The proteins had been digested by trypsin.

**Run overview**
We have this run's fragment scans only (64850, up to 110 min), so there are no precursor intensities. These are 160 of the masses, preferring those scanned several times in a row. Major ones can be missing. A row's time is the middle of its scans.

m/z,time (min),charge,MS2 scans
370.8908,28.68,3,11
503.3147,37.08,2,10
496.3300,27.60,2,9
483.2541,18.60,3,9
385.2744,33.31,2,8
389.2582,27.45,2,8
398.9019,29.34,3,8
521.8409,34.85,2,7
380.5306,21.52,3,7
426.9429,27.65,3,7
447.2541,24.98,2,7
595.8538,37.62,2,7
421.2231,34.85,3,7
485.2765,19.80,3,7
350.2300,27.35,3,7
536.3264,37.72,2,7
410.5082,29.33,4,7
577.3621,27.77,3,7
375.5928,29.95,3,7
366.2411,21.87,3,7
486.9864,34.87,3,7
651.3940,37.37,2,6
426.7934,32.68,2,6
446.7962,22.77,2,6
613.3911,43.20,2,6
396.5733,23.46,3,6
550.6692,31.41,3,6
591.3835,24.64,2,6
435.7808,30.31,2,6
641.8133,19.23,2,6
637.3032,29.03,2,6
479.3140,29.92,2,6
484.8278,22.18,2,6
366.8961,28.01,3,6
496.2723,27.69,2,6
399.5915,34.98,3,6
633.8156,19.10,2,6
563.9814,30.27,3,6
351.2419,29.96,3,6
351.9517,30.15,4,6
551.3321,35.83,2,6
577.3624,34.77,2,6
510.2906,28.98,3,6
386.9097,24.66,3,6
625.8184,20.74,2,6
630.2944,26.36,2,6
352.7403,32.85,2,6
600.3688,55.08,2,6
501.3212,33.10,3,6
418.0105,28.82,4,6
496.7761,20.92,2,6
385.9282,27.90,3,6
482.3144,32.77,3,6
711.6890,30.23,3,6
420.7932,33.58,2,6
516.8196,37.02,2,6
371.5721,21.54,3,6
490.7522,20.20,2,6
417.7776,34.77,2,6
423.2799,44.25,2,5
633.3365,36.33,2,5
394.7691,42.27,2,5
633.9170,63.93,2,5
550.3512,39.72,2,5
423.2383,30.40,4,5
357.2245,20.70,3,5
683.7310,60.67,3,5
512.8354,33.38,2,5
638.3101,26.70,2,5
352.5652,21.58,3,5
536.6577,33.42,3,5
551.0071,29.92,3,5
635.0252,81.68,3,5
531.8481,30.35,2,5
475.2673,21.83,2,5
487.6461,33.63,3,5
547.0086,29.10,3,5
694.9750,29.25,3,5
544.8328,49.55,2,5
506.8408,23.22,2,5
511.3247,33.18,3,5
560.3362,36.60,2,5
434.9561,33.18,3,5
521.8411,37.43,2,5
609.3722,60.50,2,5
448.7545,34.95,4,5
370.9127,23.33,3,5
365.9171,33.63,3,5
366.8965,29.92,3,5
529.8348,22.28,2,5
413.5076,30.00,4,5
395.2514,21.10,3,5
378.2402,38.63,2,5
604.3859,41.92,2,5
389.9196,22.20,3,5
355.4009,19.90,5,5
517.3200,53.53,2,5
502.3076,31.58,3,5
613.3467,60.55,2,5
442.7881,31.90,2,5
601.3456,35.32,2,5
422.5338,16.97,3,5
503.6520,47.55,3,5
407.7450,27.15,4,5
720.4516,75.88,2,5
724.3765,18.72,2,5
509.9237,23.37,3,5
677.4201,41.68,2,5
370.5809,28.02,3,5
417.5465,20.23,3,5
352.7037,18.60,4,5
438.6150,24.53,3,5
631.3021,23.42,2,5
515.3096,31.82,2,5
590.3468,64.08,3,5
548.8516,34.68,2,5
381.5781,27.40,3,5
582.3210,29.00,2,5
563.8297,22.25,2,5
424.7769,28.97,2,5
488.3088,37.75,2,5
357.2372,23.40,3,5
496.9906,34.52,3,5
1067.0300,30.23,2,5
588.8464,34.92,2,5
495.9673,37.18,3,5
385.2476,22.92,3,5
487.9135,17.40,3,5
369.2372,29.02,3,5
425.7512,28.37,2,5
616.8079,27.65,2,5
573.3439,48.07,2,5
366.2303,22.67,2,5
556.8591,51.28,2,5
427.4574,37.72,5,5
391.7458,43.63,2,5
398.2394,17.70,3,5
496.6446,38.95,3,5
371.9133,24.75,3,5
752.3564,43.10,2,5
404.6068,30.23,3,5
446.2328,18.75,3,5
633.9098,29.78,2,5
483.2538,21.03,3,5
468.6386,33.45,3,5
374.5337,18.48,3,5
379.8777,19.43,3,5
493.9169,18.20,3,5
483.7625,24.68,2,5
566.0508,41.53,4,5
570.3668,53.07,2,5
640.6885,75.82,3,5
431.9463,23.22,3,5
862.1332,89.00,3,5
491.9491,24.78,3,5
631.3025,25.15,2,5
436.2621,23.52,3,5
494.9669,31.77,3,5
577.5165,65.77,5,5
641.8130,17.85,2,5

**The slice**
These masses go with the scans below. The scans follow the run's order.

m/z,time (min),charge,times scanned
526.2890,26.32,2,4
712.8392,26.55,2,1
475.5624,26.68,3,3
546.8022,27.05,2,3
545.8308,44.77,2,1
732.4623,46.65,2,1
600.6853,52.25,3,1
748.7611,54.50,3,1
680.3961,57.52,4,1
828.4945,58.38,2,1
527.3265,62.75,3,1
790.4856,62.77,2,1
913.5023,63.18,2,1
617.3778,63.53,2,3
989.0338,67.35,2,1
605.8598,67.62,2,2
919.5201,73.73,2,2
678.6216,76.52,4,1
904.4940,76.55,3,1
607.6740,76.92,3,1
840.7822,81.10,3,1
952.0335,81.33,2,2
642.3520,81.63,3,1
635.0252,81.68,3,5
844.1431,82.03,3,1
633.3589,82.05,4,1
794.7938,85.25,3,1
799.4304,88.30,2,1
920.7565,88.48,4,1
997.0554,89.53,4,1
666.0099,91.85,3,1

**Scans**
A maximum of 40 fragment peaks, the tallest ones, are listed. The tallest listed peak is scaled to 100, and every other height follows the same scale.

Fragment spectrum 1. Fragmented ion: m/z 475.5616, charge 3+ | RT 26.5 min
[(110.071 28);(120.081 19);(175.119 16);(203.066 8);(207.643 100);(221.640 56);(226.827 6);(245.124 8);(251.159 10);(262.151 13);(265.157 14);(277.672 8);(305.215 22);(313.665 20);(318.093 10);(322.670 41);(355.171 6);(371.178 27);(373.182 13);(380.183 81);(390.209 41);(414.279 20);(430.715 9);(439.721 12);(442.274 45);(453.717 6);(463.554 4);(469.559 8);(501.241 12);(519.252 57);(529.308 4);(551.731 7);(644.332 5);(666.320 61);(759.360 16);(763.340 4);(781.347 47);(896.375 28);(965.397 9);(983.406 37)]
Fragment matches: 110.07 -> imm(H), 120.08 -> imm(F), 175.12 -> y1, 203.07 -> internal-SD, 221.64 -> b1++, 245.12 -> y2-NH3, 262.15 -> y2, 265.16 -> b2++, 305.22 -> cleaved tag, 313.67 -> b3-H2O++, 318.09 -> internal-SDD, 322.67 -> b3++, 371.18 -> b4-H2O++, 373.18 -> y3-NH3, 380.18 -> b4++, 390.21 -> y3, 414.28 -> a1, 442.27 -> b1, 453.72 -> b5++, 469.56 -> parent-H2O+++, 501.24 -> y4-H2O, 519.25 -> y4, 529.31 -> b2, 644.33 -> b3, 666.32 -> y5, 759.36 -> b4, 763.34 -> y6-H2O, 781.35 -> y6, 896.38 -> y7, 965.40 -> y8-H2O, 983.41 -> y8
Assignment: (+304.21)-HSDDFEQSR (confidence 0.99)

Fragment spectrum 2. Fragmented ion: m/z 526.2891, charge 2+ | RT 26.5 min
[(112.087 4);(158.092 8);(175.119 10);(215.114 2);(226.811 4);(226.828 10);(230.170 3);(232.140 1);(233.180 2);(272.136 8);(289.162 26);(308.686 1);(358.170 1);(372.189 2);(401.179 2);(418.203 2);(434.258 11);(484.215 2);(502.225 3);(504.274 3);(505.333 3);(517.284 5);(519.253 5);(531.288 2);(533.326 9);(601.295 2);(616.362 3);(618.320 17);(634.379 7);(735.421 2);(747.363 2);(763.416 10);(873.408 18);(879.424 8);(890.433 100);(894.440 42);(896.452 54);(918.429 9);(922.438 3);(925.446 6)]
Fragment matches: 112.09 -> imm(R-NH3), 158.09 -> y1-NH3, 175.12 -> y1, 215.11 -> y2-NH3, 232.14 -> y2, 272.14 -> y3-NH3, 289.16 -> y3, 401.18 -> y4-NH3, 418.20 -> y4, 434.26 -> b1, 502.23 -> y5-NH3, 505.33 -> a2, 517.28 -> parent-H2O++, 519.25 -> y5, 533.33 -> b2, 601.30 -> y6-NH3, 616.36 -> b3-H2O, 618.32 -> y6, 634.38 -> b3, 735.42 -> a4, 763.42 -> b4
Assignment: (+304.21)-EVTEGGR (confidence 0.99)

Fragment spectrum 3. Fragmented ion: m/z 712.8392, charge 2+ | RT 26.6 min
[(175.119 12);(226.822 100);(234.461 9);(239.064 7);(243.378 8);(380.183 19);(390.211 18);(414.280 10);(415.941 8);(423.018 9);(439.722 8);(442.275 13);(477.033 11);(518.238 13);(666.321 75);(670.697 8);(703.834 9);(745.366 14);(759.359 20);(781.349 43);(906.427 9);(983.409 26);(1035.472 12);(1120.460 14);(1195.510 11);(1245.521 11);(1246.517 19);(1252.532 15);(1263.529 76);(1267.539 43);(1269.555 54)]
Same neutral mass as scan 1, in a different charge state and at about the same time. The peaks in common include that scan's b1, b4, b4++, y1, y3, y5, y6 and y8.
Fragment matches: 175.12 -> y1, 380.18 -> b4++, 390.21 -> y3, 414.28 -> a1, 442.28 -> b1, 518.24 -> b6++, 666.32 -> y5, 703.83 -> parent-H2O++, 759.36 -> b4, 781.35 -> y6, 906.43 -> b5, 983.41 -> y8, 1035.47 -> b6
Assignment: (+304.21)-HSDDFEQSR (confidence 0.99)

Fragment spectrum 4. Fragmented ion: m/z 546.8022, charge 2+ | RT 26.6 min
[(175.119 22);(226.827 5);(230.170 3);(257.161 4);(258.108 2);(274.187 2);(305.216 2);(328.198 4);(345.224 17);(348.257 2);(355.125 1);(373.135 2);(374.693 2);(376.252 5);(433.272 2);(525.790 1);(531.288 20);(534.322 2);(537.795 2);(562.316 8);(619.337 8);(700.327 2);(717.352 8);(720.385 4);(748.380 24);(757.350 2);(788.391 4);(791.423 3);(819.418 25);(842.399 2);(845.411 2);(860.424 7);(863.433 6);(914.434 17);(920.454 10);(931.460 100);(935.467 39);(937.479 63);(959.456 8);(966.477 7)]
Fragment matches: 175.12 -> y1, 257.16 -> y2-NH3, 258.11 -> internal-GEA, 274.19 -> y2, 305.22 -> cleaved tag, 328.20 -> y3-NH3, 345.22 -> y3, 348.26 -> a1, 373.14 -> internal-GEGE, 376.25 -> b1, 433.27 -> b2, 531.29 -> y5, 534.32 -> a3, 537.80 -> parent-H2O++, 562.32 -> b3, 619.34 -> b4, 700.33 -> y7-NH3, 717.35 -> y7, 720.39 -> a5, 748.38 -> b5, 791.42 -> a6, 819.42 -> b6
Assignment: (+304.21)-AGEGEAVR (confidence 0.99)

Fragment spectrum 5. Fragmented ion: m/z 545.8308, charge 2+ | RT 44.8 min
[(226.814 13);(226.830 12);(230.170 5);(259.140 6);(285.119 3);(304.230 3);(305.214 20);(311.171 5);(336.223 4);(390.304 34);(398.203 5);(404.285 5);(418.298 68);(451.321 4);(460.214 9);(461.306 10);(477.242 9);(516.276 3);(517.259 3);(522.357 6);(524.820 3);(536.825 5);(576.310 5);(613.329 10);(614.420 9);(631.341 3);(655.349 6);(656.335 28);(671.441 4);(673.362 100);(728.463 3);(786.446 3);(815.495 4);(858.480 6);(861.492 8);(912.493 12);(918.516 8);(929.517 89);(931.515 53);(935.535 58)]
Fragment matches: 259.14 -> y2-NH3, 305.21 -> cleaved tag, 311.17 -> internal-PVGG, 390.30 -> a1, 398.20 -> internal-PVGGS, 418.30 -> b1, 460.21 -> y5-NH3, 477.24 -> y5, 536.83 -> parent-H2O++, 576.31 -> y6, 614.42 -> b3, 655.35 -> y7-H2O, 656.34 -> y7-NH3, 671.44 -> b4, 673.36 -> y7, 728.46 -> b5, 815.50 -> b6
Assignment: (+304.21)-IPVGGSTR (confidence 0.99)

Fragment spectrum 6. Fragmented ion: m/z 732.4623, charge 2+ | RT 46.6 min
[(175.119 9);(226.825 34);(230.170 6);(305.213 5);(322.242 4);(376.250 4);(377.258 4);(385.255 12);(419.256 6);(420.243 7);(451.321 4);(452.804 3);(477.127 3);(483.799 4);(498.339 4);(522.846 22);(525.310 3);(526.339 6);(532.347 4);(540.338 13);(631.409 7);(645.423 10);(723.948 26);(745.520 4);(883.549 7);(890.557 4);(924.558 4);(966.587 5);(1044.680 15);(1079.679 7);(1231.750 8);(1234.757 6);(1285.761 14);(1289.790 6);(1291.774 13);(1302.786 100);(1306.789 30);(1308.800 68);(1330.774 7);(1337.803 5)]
Fragment matches: 175.12 -> y1, 305.21 -> cleaved tag, 385.26 -> y3, 420.24 -> b1, 498.34 -> y4, 522.85 -> y6++, 540.34 -> b4++, 723.95 -> parent-NH3++, 966.59 -> b3, 1044.68 -> y6, 1079.68 -> b4
Assignment: (+304.21)-DK(+304.21)NIPIR (confidence 0.90)

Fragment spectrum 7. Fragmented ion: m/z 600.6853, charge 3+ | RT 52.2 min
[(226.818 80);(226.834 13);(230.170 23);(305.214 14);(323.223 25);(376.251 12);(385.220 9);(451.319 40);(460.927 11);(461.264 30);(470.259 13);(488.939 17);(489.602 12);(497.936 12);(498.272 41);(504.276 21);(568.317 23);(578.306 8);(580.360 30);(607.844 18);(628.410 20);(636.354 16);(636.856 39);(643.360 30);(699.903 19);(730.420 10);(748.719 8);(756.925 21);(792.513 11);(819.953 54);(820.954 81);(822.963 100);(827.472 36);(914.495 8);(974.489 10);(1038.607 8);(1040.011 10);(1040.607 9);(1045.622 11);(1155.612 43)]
Fragment matches: 305.21 -> cleaved tag, 323.22 -> b3++, 376.25 -> b1, 385.22 -> y3-NH3, 578.31 -> y12++, 607.84 -> b10++, 628.41 -> b3-NH3, 643.36 -> b11++, 699.90 -> b12++, 730.42 -> y7, 756.93 -> b13++, 827.47 -> y8, 1155.61 -> y12
Assignment: (+304.21)-ALRPGSSPSGALNIR (confidence 0.99)

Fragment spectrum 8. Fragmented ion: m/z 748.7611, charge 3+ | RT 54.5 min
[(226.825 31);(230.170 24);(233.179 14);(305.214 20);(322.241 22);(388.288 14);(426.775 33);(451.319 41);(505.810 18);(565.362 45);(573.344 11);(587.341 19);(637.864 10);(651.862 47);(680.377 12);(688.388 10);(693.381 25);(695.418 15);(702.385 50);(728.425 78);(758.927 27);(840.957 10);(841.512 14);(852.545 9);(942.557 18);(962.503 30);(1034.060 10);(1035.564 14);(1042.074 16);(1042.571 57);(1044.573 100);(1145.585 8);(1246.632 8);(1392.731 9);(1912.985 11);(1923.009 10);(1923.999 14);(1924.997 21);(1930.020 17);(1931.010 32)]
Fragment matches: 305.21 -> cleaved tag, 426.78 -> b2++, 451.32 -> y1, 505.81 -> b4++, 565.36 -> y2, 587.34 -> b5++, 651.86 -> b6++, 693.38 -> b7-H2O++, 702.39 -> b7++, 728.43 -> y3, 758.93 -> b8++, 841.51 -> y4, 852.55 -> b2, 942.56 -> y5, 1392.73 -> y9
Assignment: (+304.21)-K(+304.21)DGTYETIYNK(+304.21) (confidence 0.99)

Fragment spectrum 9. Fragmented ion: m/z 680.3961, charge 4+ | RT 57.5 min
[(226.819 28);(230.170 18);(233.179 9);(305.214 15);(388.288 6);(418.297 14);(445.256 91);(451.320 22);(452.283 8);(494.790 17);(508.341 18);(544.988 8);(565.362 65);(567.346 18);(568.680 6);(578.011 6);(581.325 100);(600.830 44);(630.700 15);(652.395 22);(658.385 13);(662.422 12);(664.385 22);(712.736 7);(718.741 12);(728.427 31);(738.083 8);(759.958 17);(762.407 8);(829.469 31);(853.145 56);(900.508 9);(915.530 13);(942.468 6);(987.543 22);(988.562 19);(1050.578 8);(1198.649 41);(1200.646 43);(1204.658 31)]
Fragment matches: 305.21 -> cleaved tag, 418.30 -> b1, 445.26 -> b5++, 451.32 -> y1, 494.79 -> b6++, 508.34 -> y2, 544.99 -> b9+++, 565.36 -> y3, 578.01 -> b10+++, 600.83 -> b8++, 630.70 -> b12+++, 664.39 -> b13+++, 718.74 -> b14+++, 728.43 -> y4, 759.96 -> y9++, 829.47 -> y5, 900.51 -> y6, 915.53 -> y12++, 987.54 -> y7, 988.56 -> b6, 1200.65 -> b8
Assignment: (+304.21)-LAREDVPDK(+304.21)VSATYGGK(+304.21) (confidence 0.99)

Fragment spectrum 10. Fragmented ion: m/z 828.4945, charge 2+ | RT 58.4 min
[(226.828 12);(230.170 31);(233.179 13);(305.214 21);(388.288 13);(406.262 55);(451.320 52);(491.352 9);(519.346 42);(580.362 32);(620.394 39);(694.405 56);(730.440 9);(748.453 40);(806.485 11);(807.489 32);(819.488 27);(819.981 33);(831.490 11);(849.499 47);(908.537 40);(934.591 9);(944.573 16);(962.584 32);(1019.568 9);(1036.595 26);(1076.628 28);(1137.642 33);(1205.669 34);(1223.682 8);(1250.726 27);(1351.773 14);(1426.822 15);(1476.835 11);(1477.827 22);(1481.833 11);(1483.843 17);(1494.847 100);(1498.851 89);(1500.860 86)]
Fragment matches: 305.21 -> cleaved tag, 406.26 -> b1, 451.32 -> y1, 491.35 -> a2, 519.35 -> b2, 580.36 -> y2, 620.39 -> b3, 694.41 -> y3, 730.44 -> b4-H2O, 748.45 -> b4, 807.49 -> y4, 819.49 -> parent-H2O++, 819.98 -> parent-NH3++, 831.49 -> b5-H2O, 849.50 -> b5, 908.54 -> y5, 934.59 -> a6, 944.57 -> b6-H2O, 962.58 -> b6, 1019.57 -> y6-NH3, 1036.60 -> y6, 1076.63 -> b7, 1137.64 -> y7, 1205.67 -> b8, 1250.73 -> y8
Assignment: (+304.21)-TLTQTLNEK(+304.21) (confidence 0.99)

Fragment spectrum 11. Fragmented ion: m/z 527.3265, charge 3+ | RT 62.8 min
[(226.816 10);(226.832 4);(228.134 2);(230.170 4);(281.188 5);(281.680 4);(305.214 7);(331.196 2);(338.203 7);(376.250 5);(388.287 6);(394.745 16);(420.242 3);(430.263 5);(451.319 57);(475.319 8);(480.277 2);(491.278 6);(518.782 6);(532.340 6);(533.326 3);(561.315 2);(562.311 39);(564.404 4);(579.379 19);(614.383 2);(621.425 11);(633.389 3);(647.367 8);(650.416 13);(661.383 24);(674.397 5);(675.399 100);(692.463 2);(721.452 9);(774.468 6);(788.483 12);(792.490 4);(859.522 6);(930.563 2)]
Fragment matches: 281.68 -> y2-NH3++, 305.21 -> cleaved tag, 420.24 -> b1, 451.32 -> y1, 491.28 -> b2, 562.31 -> b3, 579.38 -> y2, 633.39 -> y3-NH3, 650.42 -> y3, 675.40 -> b4, 721.45 -> y4, 788.48 -> b5, 792.49 -> y5, 859.52 -> b6, 930.56 -> b7
Assignment: (+304.21)-DAALIAAAQK(+304.21) (confidence 0.99)

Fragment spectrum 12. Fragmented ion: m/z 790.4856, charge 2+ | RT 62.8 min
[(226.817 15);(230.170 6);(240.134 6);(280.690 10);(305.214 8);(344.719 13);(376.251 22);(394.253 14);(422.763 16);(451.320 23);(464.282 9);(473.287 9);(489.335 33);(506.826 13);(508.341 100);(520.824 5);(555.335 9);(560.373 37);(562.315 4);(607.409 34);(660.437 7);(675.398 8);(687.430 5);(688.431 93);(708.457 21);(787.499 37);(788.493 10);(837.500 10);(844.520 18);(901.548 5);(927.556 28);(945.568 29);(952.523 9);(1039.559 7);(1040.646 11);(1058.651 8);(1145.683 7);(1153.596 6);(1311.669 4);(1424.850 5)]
The same neutral mass as scan 11, in a different charge state and at about the same time. Recurring here: that scan's b3, b4, b5 and y1.
Fragment matches: 305.21 -> cleaved tag, 451.32 -> y1, 562.32 -> b3, 675.40 -> b4, 788.49 -> b5
Assignment: (+304.21)-DAALIAAAQK(+304.21) (confidence 0.70); other (confidence 0.30)
Likely interfering peptide: (+304.21)-AIAQVGTISANSDETVGK(+304.21)/3 at m/z 790.44, with 489.34 -> b2, 508.34 -> y2, 560.37 -> b3, 607.41 -> y3, 688.43 -> b4, 708.46 -> y4, 787.50 -> b5, 837.50 -> y5, 844.52 -> b6, 945.57 -> b7, 952.52 -> y6, 1039.56 -> y7, 1058.65 -> b8, 1145.68 -> b9, 1153.60 -> y8, 1311.67 -> y10

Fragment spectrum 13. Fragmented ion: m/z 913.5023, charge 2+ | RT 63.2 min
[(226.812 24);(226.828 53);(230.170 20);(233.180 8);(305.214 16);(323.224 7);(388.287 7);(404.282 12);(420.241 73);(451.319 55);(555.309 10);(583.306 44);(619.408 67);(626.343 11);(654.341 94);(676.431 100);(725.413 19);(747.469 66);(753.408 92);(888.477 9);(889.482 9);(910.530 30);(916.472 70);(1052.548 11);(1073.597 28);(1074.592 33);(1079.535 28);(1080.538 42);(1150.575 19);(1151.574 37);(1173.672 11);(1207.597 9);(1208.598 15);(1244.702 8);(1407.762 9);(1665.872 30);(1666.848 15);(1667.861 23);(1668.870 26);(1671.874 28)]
Fragment matches: 305.21 -> cleaved tag, 420.24 -> b1, 451.32 -> y1, 555.31 -> a2, 583.31 -> b2, 619.41 -> y3, 626.34 -> a3, 654.34 -> b3, 676.43 -> y4, 725.41 -> a4, 747.47 -> y5, 753.41 -> b4, 888.48 -> a5, 889.48 -> a5 iso1, 910.53 -> y6, 916.47 -> b5, 1073.60 -> y7, 1074.59 -> y7 iso1, 1079.54 -> b6, 1150.58 -> b7, 1207.60 -> b8
Assignment: (+304.21)-DYAVYYAGPAK(+304.21) (confidence 0.99)

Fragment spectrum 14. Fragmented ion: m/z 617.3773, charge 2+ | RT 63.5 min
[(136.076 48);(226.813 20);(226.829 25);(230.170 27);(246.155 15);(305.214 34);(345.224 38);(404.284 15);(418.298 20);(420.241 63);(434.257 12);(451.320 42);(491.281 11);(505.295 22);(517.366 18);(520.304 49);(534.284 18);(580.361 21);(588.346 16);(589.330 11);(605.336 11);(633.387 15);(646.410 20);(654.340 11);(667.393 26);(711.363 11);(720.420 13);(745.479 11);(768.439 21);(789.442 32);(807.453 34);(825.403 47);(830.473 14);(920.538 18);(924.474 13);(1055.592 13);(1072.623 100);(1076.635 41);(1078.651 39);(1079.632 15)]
Fragment matches: 305.21 -> cleaved tag, 404.28 -> b1, 517.37 -> b2, 588.35 -> y5, 646.41 -> b3, 745.48 -> b4, 830.47 -> y7
Assignment: (+304.21)-VLEVSNLR (confidence 0.90)

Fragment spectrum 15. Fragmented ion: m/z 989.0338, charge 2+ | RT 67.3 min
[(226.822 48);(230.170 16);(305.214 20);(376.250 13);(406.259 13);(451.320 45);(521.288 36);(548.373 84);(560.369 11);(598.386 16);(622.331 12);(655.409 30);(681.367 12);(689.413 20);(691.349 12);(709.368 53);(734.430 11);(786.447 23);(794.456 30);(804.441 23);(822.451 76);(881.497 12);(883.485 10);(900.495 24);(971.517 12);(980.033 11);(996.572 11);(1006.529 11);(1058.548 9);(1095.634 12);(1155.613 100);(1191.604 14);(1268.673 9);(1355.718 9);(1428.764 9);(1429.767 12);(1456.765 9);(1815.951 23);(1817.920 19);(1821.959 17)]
Fragment matches: 305.21 -> cleaved tag, 406.26 -> b1, 451.32 -> y1, 521.29 -> b2, 598.39 -> y2, 622.33 -> b3, 655.41 -> y3, 681.37 -> a4, 691.35 -> b4-H2O, 709.37 -> b4, 786.45 -> y4, 794.46 -> a5, 804.44 -> b5-H2O, 822.45 -> b5, 900.50 -> y5, 971.52 -> y6, 980.03 -> parent-H2O++, 1006.53 -> b7, 1058.55 -> y7, 1155.61 -> y8, 1191.60 -> b9, 1355.72 -> y10, 1456.77 -> y11
Assignment: (+304.21)-TDTSLPSANMGFK(+304.21) (confidence 0.99)
Likely interfering peptide: (+304.21)-ALAEHGIVFGEPK(+304.21)/2 at m/z 988.58, with 548.37 -> y2, 560.37 -> b3, 689.41 -> b4, 734.43 -> y4, 881.50 -> y5, 996.57 -> b7

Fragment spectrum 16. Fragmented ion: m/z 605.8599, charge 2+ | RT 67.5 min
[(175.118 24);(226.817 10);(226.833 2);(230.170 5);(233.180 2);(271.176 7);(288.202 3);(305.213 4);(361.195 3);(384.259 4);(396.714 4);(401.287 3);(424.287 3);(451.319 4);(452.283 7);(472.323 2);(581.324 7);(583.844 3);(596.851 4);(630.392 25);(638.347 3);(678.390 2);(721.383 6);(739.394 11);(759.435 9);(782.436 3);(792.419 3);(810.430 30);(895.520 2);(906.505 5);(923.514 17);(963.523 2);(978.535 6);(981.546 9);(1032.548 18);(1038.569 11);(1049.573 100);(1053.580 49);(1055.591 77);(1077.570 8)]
Fragment matches: 175.12 -> y1, 271.18 -> y2-NH3, 288.20 -> y2, 305.21 -> cleaved tag, 384.26 -> y3-NH3, 401.29 -> y3, 424.29 -> a1, 452.28 -> b1, 472.32 -> y4, 581.32 -> b2, 596.85 -> parent-H2O++, 630.39 -> y6, 638.35 -> b3, 721.38 -> b4-H2O, 739.39 -> b4, 759.44 -> y7, 782.44 -> a5, 792.42 -> b5-H2O, 810.43 -> b5, 895.52 -> a6, 923.51 -> b6
Assignment: (+304.21)-FEGTALLR (confidence 0.99)

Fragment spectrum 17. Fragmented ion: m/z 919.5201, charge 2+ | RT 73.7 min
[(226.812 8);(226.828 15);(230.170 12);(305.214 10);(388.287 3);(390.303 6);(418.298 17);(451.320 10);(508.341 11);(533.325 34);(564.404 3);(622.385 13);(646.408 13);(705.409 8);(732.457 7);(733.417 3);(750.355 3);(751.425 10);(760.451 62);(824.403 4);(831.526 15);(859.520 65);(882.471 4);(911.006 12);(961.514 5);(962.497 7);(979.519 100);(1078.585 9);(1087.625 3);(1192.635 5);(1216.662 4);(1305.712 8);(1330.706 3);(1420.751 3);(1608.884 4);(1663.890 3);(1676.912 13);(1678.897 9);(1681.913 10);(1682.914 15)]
Fragment matches: 305.21 -> cleaved tag, 390.30 -> a1, 418.30 -> b1, 451.32 -> y1, 508.34 -> y2, 533.33 -> b2, 622.39 -> y3, 646.41 -> b3, 732.46 -> a4, 733.42 -> y4-H2O, 751.43 -> y4, 760.45 -> b4, 831.53 -> a5, 859.52 -> b5, 882.47 -> y5, 911.01 -> parent-NH3++, 961.51 -> y6-H2O, 962.50 -> y6-NH3, 979.52 -> y6, 1078.59 -> y7, 1087.63 -> b7, 1192.64 -> y8, 1216.66 -> b8, 1305.71 -> y9, 1330.71 -> b9, 1420.75 -> y10
Assignment: (+304.21)-LDLNVPMENGK(+304.21) (confidence 0.99)

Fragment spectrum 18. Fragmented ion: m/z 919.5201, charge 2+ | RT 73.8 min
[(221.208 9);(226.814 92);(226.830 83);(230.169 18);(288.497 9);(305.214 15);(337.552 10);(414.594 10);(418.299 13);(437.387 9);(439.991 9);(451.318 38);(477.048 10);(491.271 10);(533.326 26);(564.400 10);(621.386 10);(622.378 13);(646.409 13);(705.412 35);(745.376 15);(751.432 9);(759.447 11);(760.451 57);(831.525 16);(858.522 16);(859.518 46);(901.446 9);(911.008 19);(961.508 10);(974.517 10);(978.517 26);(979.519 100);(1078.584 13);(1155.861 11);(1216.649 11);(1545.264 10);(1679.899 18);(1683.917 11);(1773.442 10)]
Same precursor as scan 17 and at about the same time. Recurring here: that scan's b4, b5, b8, y1, y3, y4, y6 and y7.
Fragment matches: 305.21 -> cleaved tag, 418.30 -> b1, 451.32 -> y1, 533.33 -> b2, 622.38 -> y3, 646.41 -> b3, 751.43 -> y4, 760.45 -> b4, 831.53 -> a5, 859.52 -> b5, 911.01 -> parent-NH3++, 961.51 -> y6-H2O, 979.52 -> y6, 1078.58 -> y7, 1216.65 -> b8
Assignment: (+304.21)-LDLNVPMENGK(+304.21) (confidence 0.99)

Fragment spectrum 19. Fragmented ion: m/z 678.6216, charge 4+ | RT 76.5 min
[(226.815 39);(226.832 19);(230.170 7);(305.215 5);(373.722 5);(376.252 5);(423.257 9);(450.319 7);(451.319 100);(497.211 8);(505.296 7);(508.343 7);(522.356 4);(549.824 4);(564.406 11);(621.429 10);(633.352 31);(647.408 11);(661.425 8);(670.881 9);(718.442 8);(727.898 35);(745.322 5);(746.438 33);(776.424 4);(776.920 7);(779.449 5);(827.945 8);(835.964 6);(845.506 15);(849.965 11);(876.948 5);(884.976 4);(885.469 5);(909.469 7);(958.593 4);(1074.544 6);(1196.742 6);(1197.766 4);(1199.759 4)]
Fragment matches: 305.22 -> cleaved tag, 376.25 -> b1, 451.32 -> y1, 505.30 -> b2, 564.41 -> y2, 621.43 -> y3, 633.35 -> b4, 670.88 -> b11++, 718.44 -> y4-NH3, 727.90 -> b12++, 746.44 -> b5, 776.42 -> b13++, 776.92 -> b13++ iso1, 845.51 -> b6, 849.97 -> b14++, 958.59 -> b7, 1074.54 -> b18++
Assignment: (+304.21)-AEAGIVISASHNPFYDNGIK(+304.21) (confidence 0.99)

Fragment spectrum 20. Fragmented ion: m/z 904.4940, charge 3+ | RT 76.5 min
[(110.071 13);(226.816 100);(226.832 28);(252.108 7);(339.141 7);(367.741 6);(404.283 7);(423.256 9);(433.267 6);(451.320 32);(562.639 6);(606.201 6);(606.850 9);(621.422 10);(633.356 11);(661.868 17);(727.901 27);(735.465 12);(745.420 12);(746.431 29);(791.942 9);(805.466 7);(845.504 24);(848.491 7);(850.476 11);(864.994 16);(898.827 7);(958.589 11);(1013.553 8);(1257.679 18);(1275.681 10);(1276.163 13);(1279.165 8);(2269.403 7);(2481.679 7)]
The same neutral mass as scan 19, at another charge and at about the same time. The peaks in common include scan 19's b4, b5, b6, b7, b12++, y1 and y3.
Fragment matches: 110.07 -> imm(H), 252.11 -> internal-HN, 339.14 -> internal-SHN, 451.32 -> y1, 621.42 -> y3, 633.36 -> b4, 661.87 -> b11-H2O++, 727.90 -> b12++, 735.47 -> y4, 746.43 -> b5, 845.50 -> b6, 898.83 -> parent-NH3+++, 958.59 -> b7, 1013.55 -> y6, 1257.68 -> y8
Assignment: (+304.21)-AEAGIVISASHNPFYDNGIK(+304.21) (confidence 0.90)

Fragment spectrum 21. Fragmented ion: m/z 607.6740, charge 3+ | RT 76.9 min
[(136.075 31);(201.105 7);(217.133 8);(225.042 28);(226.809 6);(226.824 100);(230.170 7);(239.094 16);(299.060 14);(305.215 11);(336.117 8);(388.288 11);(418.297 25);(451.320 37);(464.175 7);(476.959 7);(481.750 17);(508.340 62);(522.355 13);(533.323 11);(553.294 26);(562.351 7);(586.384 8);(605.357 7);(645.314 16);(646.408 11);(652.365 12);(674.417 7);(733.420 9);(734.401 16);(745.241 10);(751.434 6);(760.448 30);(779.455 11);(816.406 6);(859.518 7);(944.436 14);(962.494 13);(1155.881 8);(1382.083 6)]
Relative to scan 17, this peptide measures about 17.03 Da lighter. Recurring here: scan 17's b1, b2, b3, b4, b5, y1 and y2. Moved by the same mass: scan 17's y3 to 605.36, y4 to 734.40, y6 to 962.49.
Fragment matches: 305.22 -> cleaved tag, 418.30 -> b1, 451.32 -> y1, 481.75 -> y6++, 508.34 -> y2, 533.32 -> b2, 605.36 -> y3, 646.41 -> b3, 734.40 -> y4, 760.45 -> b4, 859.52 -> b5, 962.49 -> y6
Assignment: (+304.21)-LDLNVPMEN(-17.03)GK(+304.21) (confidence 0.65); other (confidence 0.35)

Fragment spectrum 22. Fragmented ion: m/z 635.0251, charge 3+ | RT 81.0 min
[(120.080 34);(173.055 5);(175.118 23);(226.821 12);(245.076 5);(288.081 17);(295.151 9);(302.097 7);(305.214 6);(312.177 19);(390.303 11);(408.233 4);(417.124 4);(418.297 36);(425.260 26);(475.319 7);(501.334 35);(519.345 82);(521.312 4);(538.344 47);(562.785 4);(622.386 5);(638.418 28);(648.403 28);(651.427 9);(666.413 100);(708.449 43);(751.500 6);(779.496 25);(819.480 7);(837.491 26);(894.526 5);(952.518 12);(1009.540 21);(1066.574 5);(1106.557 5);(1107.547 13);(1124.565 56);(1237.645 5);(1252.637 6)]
Fragment matches: 120.08 -> imm(F), 173.06 -> internal-DG, 175.12 -> y1, 245.08 -> internal-DE, 288.08 -> internal-DGD, 295.15 -> y2-NH3, 302.10 -> internal-GDE, 305.21 -> cleaved tag, 312.18 -> y2, 390.30 -> a1, 408.23 -> y3-NH3, 417.12 -> internal-DGDE, 418.30 -> b1, 425.26 -> y3, 501.33 -> b2-H2O, 519.35 -> b2, 521.31 -> y4-NH3, 538.34 -> y4, 562.79 -> y10++, 638.42 -> a3, 648.40 -> b3-H2O, 651.43 -> y5, 666.41 -> b3, 708.45 -> y6, 751.50 -> a4, 779.50 -> b4, 819.48 -> y7-H2O, 837.49 -> y7, 894.53 -> b5, 952.52 -> y8, 1009.54 -> y9, 1066.57 -> b7, 1106.56 -> y10-H2O, 1107.55 -> y10-NH3, 1124.57 -> y10, 1237.65 -> y11, 1252.64 -> b9
Assignment: (+304.21)-ITFIDGDEGILLHR (confidence 0.99)

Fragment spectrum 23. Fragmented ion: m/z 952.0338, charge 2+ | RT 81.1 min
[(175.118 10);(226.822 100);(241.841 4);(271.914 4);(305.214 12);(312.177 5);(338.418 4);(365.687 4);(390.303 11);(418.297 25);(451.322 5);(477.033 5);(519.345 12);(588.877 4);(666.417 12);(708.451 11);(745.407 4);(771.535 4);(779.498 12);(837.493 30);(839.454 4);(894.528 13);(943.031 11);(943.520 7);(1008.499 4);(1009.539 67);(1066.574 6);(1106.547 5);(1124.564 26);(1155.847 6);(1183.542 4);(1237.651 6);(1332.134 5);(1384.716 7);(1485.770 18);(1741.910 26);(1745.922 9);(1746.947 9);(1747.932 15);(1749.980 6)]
The same neutral mass as scan 22, in a different charge state and at about the same time. Shared peaks include scan 22's b7, y1, y2, y6, y7, y9, y10 and y11.
Fragment matches: 175.12 -> y1, 305.21 -> cleaved tag, 312.18 -> y2, 390.30 -> a1, 418.30 -> b1, 519.35 -> b2, 666.42 -> b3, 708.45 -> y6, 779.50 -> b4, 837.49 -> y7, 894.53 -> b5, 943.03 -> parent-H2O++, 943.52 -> parent-NH3++, 1009.54 -> y9, 1066.57 -> b7, 1106.55 -> y10-H2O, 1124.56 -> y10, 1237.65 -> y11, 1384.72 -> y12, 1485.77 -> y13
Assignment: (+304.21)-ITFIDGDEGILLHR (confidence 0.99)

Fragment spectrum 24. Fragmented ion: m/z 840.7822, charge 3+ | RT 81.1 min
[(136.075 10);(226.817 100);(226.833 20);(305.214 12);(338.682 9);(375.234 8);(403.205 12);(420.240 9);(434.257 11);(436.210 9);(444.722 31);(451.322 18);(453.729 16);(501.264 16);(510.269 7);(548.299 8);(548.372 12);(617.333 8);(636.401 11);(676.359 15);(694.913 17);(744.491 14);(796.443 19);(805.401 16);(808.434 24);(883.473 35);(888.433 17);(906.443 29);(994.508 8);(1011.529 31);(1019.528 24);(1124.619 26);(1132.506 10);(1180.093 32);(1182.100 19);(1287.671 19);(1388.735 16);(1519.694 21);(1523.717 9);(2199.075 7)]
Fragment matches: 136.08 -> imm(Y), 305.21 -> cleaved tag, 375.23 -> y3, 420.24 -> b1, 548.30 -> b2, 676.36 -> b3, 796.44 -> y7, 805.40 -> b4, 883.47 -> y8, 888.43 -> b5-H2O, 906.44 -> b5, 994.51 -> y9-NH3, 1011.53 -> y9, 1019.53 -> b6, 1124.62 -> y10, 1287.67 -> y11, 1388.74 -> y12
Assignment: (+304.21)-DQQETLLTYLQSGNLHSLR (confidence 0.99)

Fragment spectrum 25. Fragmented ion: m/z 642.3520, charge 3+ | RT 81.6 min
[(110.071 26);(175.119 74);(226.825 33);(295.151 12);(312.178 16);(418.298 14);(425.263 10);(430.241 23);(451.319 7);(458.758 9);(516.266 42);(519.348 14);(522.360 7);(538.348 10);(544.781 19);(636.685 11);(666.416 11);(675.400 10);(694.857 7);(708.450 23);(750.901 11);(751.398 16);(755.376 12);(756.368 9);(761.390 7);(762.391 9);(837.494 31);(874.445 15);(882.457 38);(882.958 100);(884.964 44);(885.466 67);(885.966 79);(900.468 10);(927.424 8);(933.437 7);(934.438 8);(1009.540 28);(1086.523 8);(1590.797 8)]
Relative to scan 22, this peptide measures about 21.98 Da heavier. The peaks in common include scan 22's b3, y1, y2, y3, y4, y6, y7 and y9.
Fragment matches: 110.07 -> imm(H), 175.12 -> y1, 295.15 -> y2-NH3, 312.18 -> y2, 418.30 -> b1, 425.26 -> y3, 519.35 -> b2, 538.35 -> y4, 636.69 -> parent-NH3+++, 666.42 -> b3, 694.86 -> y12-H2O++, 708.45 -> y6, 837.49 -> y7, 1009.54 -> y9
Assignment: (+304.21)-ITFIDGDEGILLHR + a sodium ion in place of a proton (+21.982 Da) (site open) (confidence 0.90)

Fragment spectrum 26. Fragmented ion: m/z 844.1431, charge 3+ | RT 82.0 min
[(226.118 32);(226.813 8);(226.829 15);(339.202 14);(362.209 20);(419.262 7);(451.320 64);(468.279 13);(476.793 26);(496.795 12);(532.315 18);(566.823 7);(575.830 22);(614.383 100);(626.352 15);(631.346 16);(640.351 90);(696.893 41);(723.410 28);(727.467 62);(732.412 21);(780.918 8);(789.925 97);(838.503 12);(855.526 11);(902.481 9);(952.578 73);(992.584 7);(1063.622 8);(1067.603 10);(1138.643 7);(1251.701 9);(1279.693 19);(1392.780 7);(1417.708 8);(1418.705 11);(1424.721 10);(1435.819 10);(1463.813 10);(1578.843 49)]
Fragment matches: 226.12 -> internal-PQ, 339.20 -> internal-PQL, 362.21 -> b3++, 451.32 -> y1, 468.28 -> y5-NH3++, 476.79 -> y5++, 496.80 -> b6++, 532.32 -> b7++, 566.82 -> b8-H2O++, 575.83 -> b8++, 614.38 -> y2, 631.35 -> b9-H2O++, 640.35 -> b9++, 696.89 -> b10++, 723.41 -> b3, 727.47 -> y3, 732.41 -> b11++, 780.92 -> b12-H2O++, 789.93 -> b12++, 838.50 -> y4-NH3, 855.53 -> y4, 902.48 -> b14++, 952.58 -> y5, 992.58 -> b6, 1063.62 -> b7, 1067.60 -> y6, 1138.64 -> y7, 1251.70 -> a9, 1279.69 -> b9, 1392.78 -> b10, 1435.82 -> a11, 1463.81 -> b11, 1578.84 -> b12
Assignment: (+304.21)-RFDGVLASELADPQLYK(+304.21) (confidence 0.99)

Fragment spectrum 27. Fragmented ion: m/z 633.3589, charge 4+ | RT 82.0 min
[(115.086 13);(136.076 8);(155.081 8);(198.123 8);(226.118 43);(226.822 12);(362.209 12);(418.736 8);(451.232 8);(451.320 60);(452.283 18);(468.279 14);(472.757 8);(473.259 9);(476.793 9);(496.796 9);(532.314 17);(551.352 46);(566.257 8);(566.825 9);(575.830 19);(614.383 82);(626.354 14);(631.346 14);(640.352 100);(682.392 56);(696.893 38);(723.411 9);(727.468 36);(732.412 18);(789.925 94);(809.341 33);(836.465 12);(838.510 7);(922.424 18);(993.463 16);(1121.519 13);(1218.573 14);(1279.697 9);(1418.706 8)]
Same neutral mass as scan 26, at another charge and at about the same time. The peaks in common include that scan's b9++, b10++, b11++, b12++, y1, y2, y3 and y5++.
Fragment matches: 136.08 -> imm(Y), 198.12 -> internal-PQ-CO, 226.12 -> internal-PQ, 362.21 -> b3++, 451.32 -> y1, 468.28 -> y5-NH3++, 476.79 -> y5++, 496.80 -> b6++, 532.31 -> b7++, 566.83 -> b8-H2O++, 575.83 -> b8++, 614.38 -> y2, 631.35 -> b9-H2O++, 640.35 -> b9++, 696.89 -> b10++, 723.41 -> b3, 727.47 -> y3, 732.41 -> b11++, 789.93 -> b12++, 1279.70 -> b9
Assignment: (+304.21)-RFDGVLASELADPQLYK(+304.21) (confidence 0.99)
Likely interfering peptide: (+304.21)-FVMPGAALNEDEFR/3 at m/z 633.99, with 451.23 -> y3, 551.35 -> b2, 566.26 -> y4, 682.39 -> b3, 809.34 -> y6, 836.47 -> b5, 922.42 -> y7, 993.46 -> y8, 1121.52 -> y10, 1218.57 -> y11

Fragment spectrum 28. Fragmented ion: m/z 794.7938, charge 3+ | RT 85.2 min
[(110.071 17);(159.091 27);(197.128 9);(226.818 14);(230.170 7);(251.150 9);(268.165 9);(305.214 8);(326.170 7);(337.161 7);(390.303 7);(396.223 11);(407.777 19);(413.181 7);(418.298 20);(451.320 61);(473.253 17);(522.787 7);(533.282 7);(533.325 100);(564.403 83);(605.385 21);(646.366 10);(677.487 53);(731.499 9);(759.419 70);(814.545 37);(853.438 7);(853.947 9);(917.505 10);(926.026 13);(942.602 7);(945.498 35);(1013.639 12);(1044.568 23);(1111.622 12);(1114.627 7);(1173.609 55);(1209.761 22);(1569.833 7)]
Fragment matches: 110.07 -> imm(H), 159.09 -> imm(W), 197.13 -> internal-PV, 251.15 -> internal-HL, 268.17 -> internal-PVA, 305.21 -> cleaved tag, 326.17 -> internal-VEP, 337.16 -> internal-AQH, 390.30 -> a1, 396.22 -> internal-PVAQ, 407.78 -> y4++, 413.18 -> internal-PEW, 418.30 -> b1, 451.32 -> y1, 533.28 -> internal-PVAQH, 533.33 -> b2, 564.40 -> y2, 605.39 -> y8++, 646.37 -> internal-PVAQHL, 677.49 -> y3, 759.42 -> b4, 814.55 -> y4, 853.44 -> b12++, 917.51 -> a5, 942.60 -> y5, 945.50 -> b5, 1013.64 -> y6, 1044.57 -> b6, 1173.61 -> b7, 1209.76 -> y8
Assignment: (+304.21)-IDPEWVEPVAQHLIK(+304.21) (confidence 0.99)

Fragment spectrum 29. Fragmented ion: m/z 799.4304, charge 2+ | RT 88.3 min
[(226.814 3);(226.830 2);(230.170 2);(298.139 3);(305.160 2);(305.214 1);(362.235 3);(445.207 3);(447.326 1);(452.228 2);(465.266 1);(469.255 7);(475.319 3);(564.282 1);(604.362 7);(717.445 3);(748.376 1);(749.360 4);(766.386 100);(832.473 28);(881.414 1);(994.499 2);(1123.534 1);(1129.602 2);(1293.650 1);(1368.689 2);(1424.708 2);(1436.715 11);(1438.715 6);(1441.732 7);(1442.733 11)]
Fragment matches: 298.14 -> internal-PAE, 305.16 -> y2-NH3, 305.21 -> cleaved tag, 362.24 -> b1, 445.21 -> internal-PAEF, 447.33 -> a2, 452.23 -> y3-NH3, 469.26 -> y3, 475.32 -> b2, 604.36 -> b3, 717.45 -> b4, 748.38 -> y6-H2O, 749.36 -> y6-NH3, 766.39 -> y6, 832.47 -> b5, 881.41 -> y7, 994.50 -> y8, 1123.53 -> y9, 1129.60 -> b8
Assignment: (+304.21)-GLEIDPAEFFR (confidence 0.99)

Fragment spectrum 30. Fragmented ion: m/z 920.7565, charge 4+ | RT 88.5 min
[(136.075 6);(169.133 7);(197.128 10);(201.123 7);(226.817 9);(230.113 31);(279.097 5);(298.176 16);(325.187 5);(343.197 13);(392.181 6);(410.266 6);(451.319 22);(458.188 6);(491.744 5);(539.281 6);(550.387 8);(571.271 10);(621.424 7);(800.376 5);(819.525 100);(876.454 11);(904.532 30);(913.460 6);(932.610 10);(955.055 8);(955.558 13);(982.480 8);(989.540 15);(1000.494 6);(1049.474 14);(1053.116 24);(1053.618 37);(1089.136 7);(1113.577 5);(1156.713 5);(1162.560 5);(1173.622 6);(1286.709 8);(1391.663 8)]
Fragment matches: 136.08 -> imm(Y), 169.13 -> internal-PV-CO, 197.13 -> internal-PV, 201.12 -> internal-LS, 230.11 -> b2, 279.10 -> internal-YD, 298.18 -> internal-LPS, 325.19 -> b3-H2O, 343.20 -> b3, 392.18 -> internal-LYD, 410.27 -> y5++, 451.32 -> y1, 458.19 -> internal-PSGSE, 539.28 -> internal-PGVAVD, 550.39 -> y2, 571.27 -> internal-PSGSEL, 621.42 -> y3, 800.38 -> b8, 819.53 -> y5, 904.53 -> y15++, 913.46 -> b9, 932.61 -> y6, 955.06 -> y16++, 955.56 -> y16++ iso1, 982.48 -> b10-H2O, 1000.49 -> b10, 1053.12 -> y18++, 1053.62 -> y18++ iso1, 1113.58 -> b11, 1391.66 -> b13
Assignment: TQLPSGSELSLYDIAPVTPGVAVDLSHIPTAVK(+304.21) (confidence 0.99)

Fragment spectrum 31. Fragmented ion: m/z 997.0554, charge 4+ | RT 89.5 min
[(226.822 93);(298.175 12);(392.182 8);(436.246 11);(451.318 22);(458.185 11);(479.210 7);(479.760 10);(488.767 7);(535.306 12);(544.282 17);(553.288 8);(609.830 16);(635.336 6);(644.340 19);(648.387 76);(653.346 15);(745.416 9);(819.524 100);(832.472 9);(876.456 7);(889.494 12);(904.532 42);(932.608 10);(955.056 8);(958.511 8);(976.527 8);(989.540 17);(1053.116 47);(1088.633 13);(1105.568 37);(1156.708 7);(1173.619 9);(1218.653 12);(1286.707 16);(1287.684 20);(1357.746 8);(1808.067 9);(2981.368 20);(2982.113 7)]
Relative to scan 30, this peptide measures about 305.20 Da heavier. Recurring here: that scan's y1, y5, y6, y15++, y16++ and y18++. Shifted by that mass: scan 30's b2 to 535.31, b3 to 648.39, b8 to 1105.57, b9 to 1218.65.
Fragment matches: 298.18 -> internal-LPS, 392.18 -> internal-LYD, 451.32 -> y1, 458.19 -> internal-PSGSE, 479.21 -> internal-SLYD, 535.31 -> b2, 648.39 -> b3, 819.52 -> y5, 832.47 -> b5, 889.49 -> b6, 904.53 -> y15++, 932.61 -> y6, 955.06 -> y16++, 958.51 -> b7-H2O, 976.53 -> b7, 1053.12 -> y18++, 1088.63 -> y19++, 1105.57 -> b8, 1156.71 -> y8, 1218.65 -> b9, 1287.68 -> b10-H2O, 1808.07 -> y15
Assignment: (+304.21)-TQ(+0.98)LPSGSELSLYDIAPVTPGVAVDLSHIPTAVK(+304.21) (confidence 0.90)

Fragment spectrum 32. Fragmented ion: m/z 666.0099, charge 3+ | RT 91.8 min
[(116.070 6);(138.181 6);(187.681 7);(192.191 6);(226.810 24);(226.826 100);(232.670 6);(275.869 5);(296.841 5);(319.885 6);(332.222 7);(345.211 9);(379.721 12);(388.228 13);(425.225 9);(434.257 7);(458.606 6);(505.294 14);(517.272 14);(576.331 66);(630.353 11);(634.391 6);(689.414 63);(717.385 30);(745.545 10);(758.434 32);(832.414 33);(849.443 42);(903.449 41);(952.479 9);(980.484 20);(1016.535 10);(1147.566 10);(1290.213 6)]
Fragment matches: 388.23 -> y4, 434.26 -> b1, 505.29 -> b2, 517.27 -> y5, 576.33 -> b3, 630.35 -> y6, 689.41 -> b4, 717.39 -> y7, 832.41 -> y8, 849.44 -> b5, 903.45 -> y9, 980.48 -> b6, 1016.54 -> y10, 1147.57 -> y11
Assignment: (+304.21)-EAALC(+57.02)MLADSIEAAAR (confidence 0.99)

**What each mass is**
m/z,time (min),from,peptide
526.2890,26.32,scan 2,(+304.21)-EVTEGGR
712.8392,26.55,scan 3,(+304.21)-HSDDFEQSR
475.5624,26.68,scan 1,(+304.21)-HSDDFEQSR
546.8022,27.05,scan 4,(+304.21)-AGEGEAVR
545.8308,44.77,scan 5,(+304.21)-IPVGGSTR
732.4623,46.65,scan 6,(+304.21)-DK(+304.21)NIPIR
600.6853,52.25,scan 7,(+304.21)-ALRPGSSPSGALNIR
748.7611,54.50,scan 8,(+304.21)-K(+304.21)DGTYETIYNK(+304.21)
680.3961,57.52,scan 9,(+304.21)-LAREDVPDK(+304.21)VSATYGGK(+304.21)
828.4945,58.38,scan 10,(+304.21)-TLTQTLNEK(+304.21)
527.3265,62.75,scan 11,(+304.21)-DAALIAAAQK(+304.21)
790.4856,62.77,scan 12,(+304.21)-DAALIAAAQK(+304.21) (uncertain)
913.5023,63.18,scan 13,(+304.21)-DYAVYYAGPAK(+304.21)
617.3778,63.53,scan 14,(+304.21)-VLEVSNLR
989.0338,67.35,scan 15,(+304.21)-TDTSLPSANMGFK(+304.21)
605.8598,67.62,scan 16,(+304.21)-FEGTALLR
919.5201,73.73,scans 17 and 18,(+304.21)-LDLNVPMENGK(+304.21)
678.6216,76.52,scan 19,(+304.21)-AEAGIVISASHNPFYDNGIK(+304.21)
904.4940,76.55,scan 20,(+304.21)-AEAGIVISASHNPFYDNGIK(+304.21)
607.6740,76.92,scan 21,(+304.21)-LDLNVPMEN(-17.03)GK(+304.21) (uncertain)
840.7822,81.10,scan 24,(+304.21)-DQQETLLTYLQSGNLHSLR
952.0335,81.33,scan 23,(+304.21)-ITFIDGDEGILLHR
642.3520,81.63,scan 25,"(+304.21)-ITFIDGDEGILLHR, carrying a sodium ion in place of a proton (+21.982 Da) at an undetermined site"
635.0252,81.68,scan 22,(+304.21)-ITFIDGDEGILLHR
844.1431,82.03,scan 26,(+304.21)-RFDGVLASELADPQLYK(+304.21)
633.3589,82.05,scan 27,(+304.21)-RFDGVLASELADPQLYK(+304.21)
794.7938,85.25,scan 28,(+304.21)-IDPEWVEPVAQHLIK(+304.21)
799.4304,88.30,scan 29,(+304.21)-GLEIDPAEFFR
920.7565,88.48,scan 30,TQLPSGSELSLYDIAPVTPGVAVDLSHIPTAVK(+304.21)
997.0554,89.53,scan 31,(+304.21)-TQ(+0.98)LPSGSELSLYDIAPVTPGVAVDLSHIPTAVK(+304.21)
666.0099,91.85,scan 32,(+304.21)-EAALC(+57.02)MLADSIEAAAR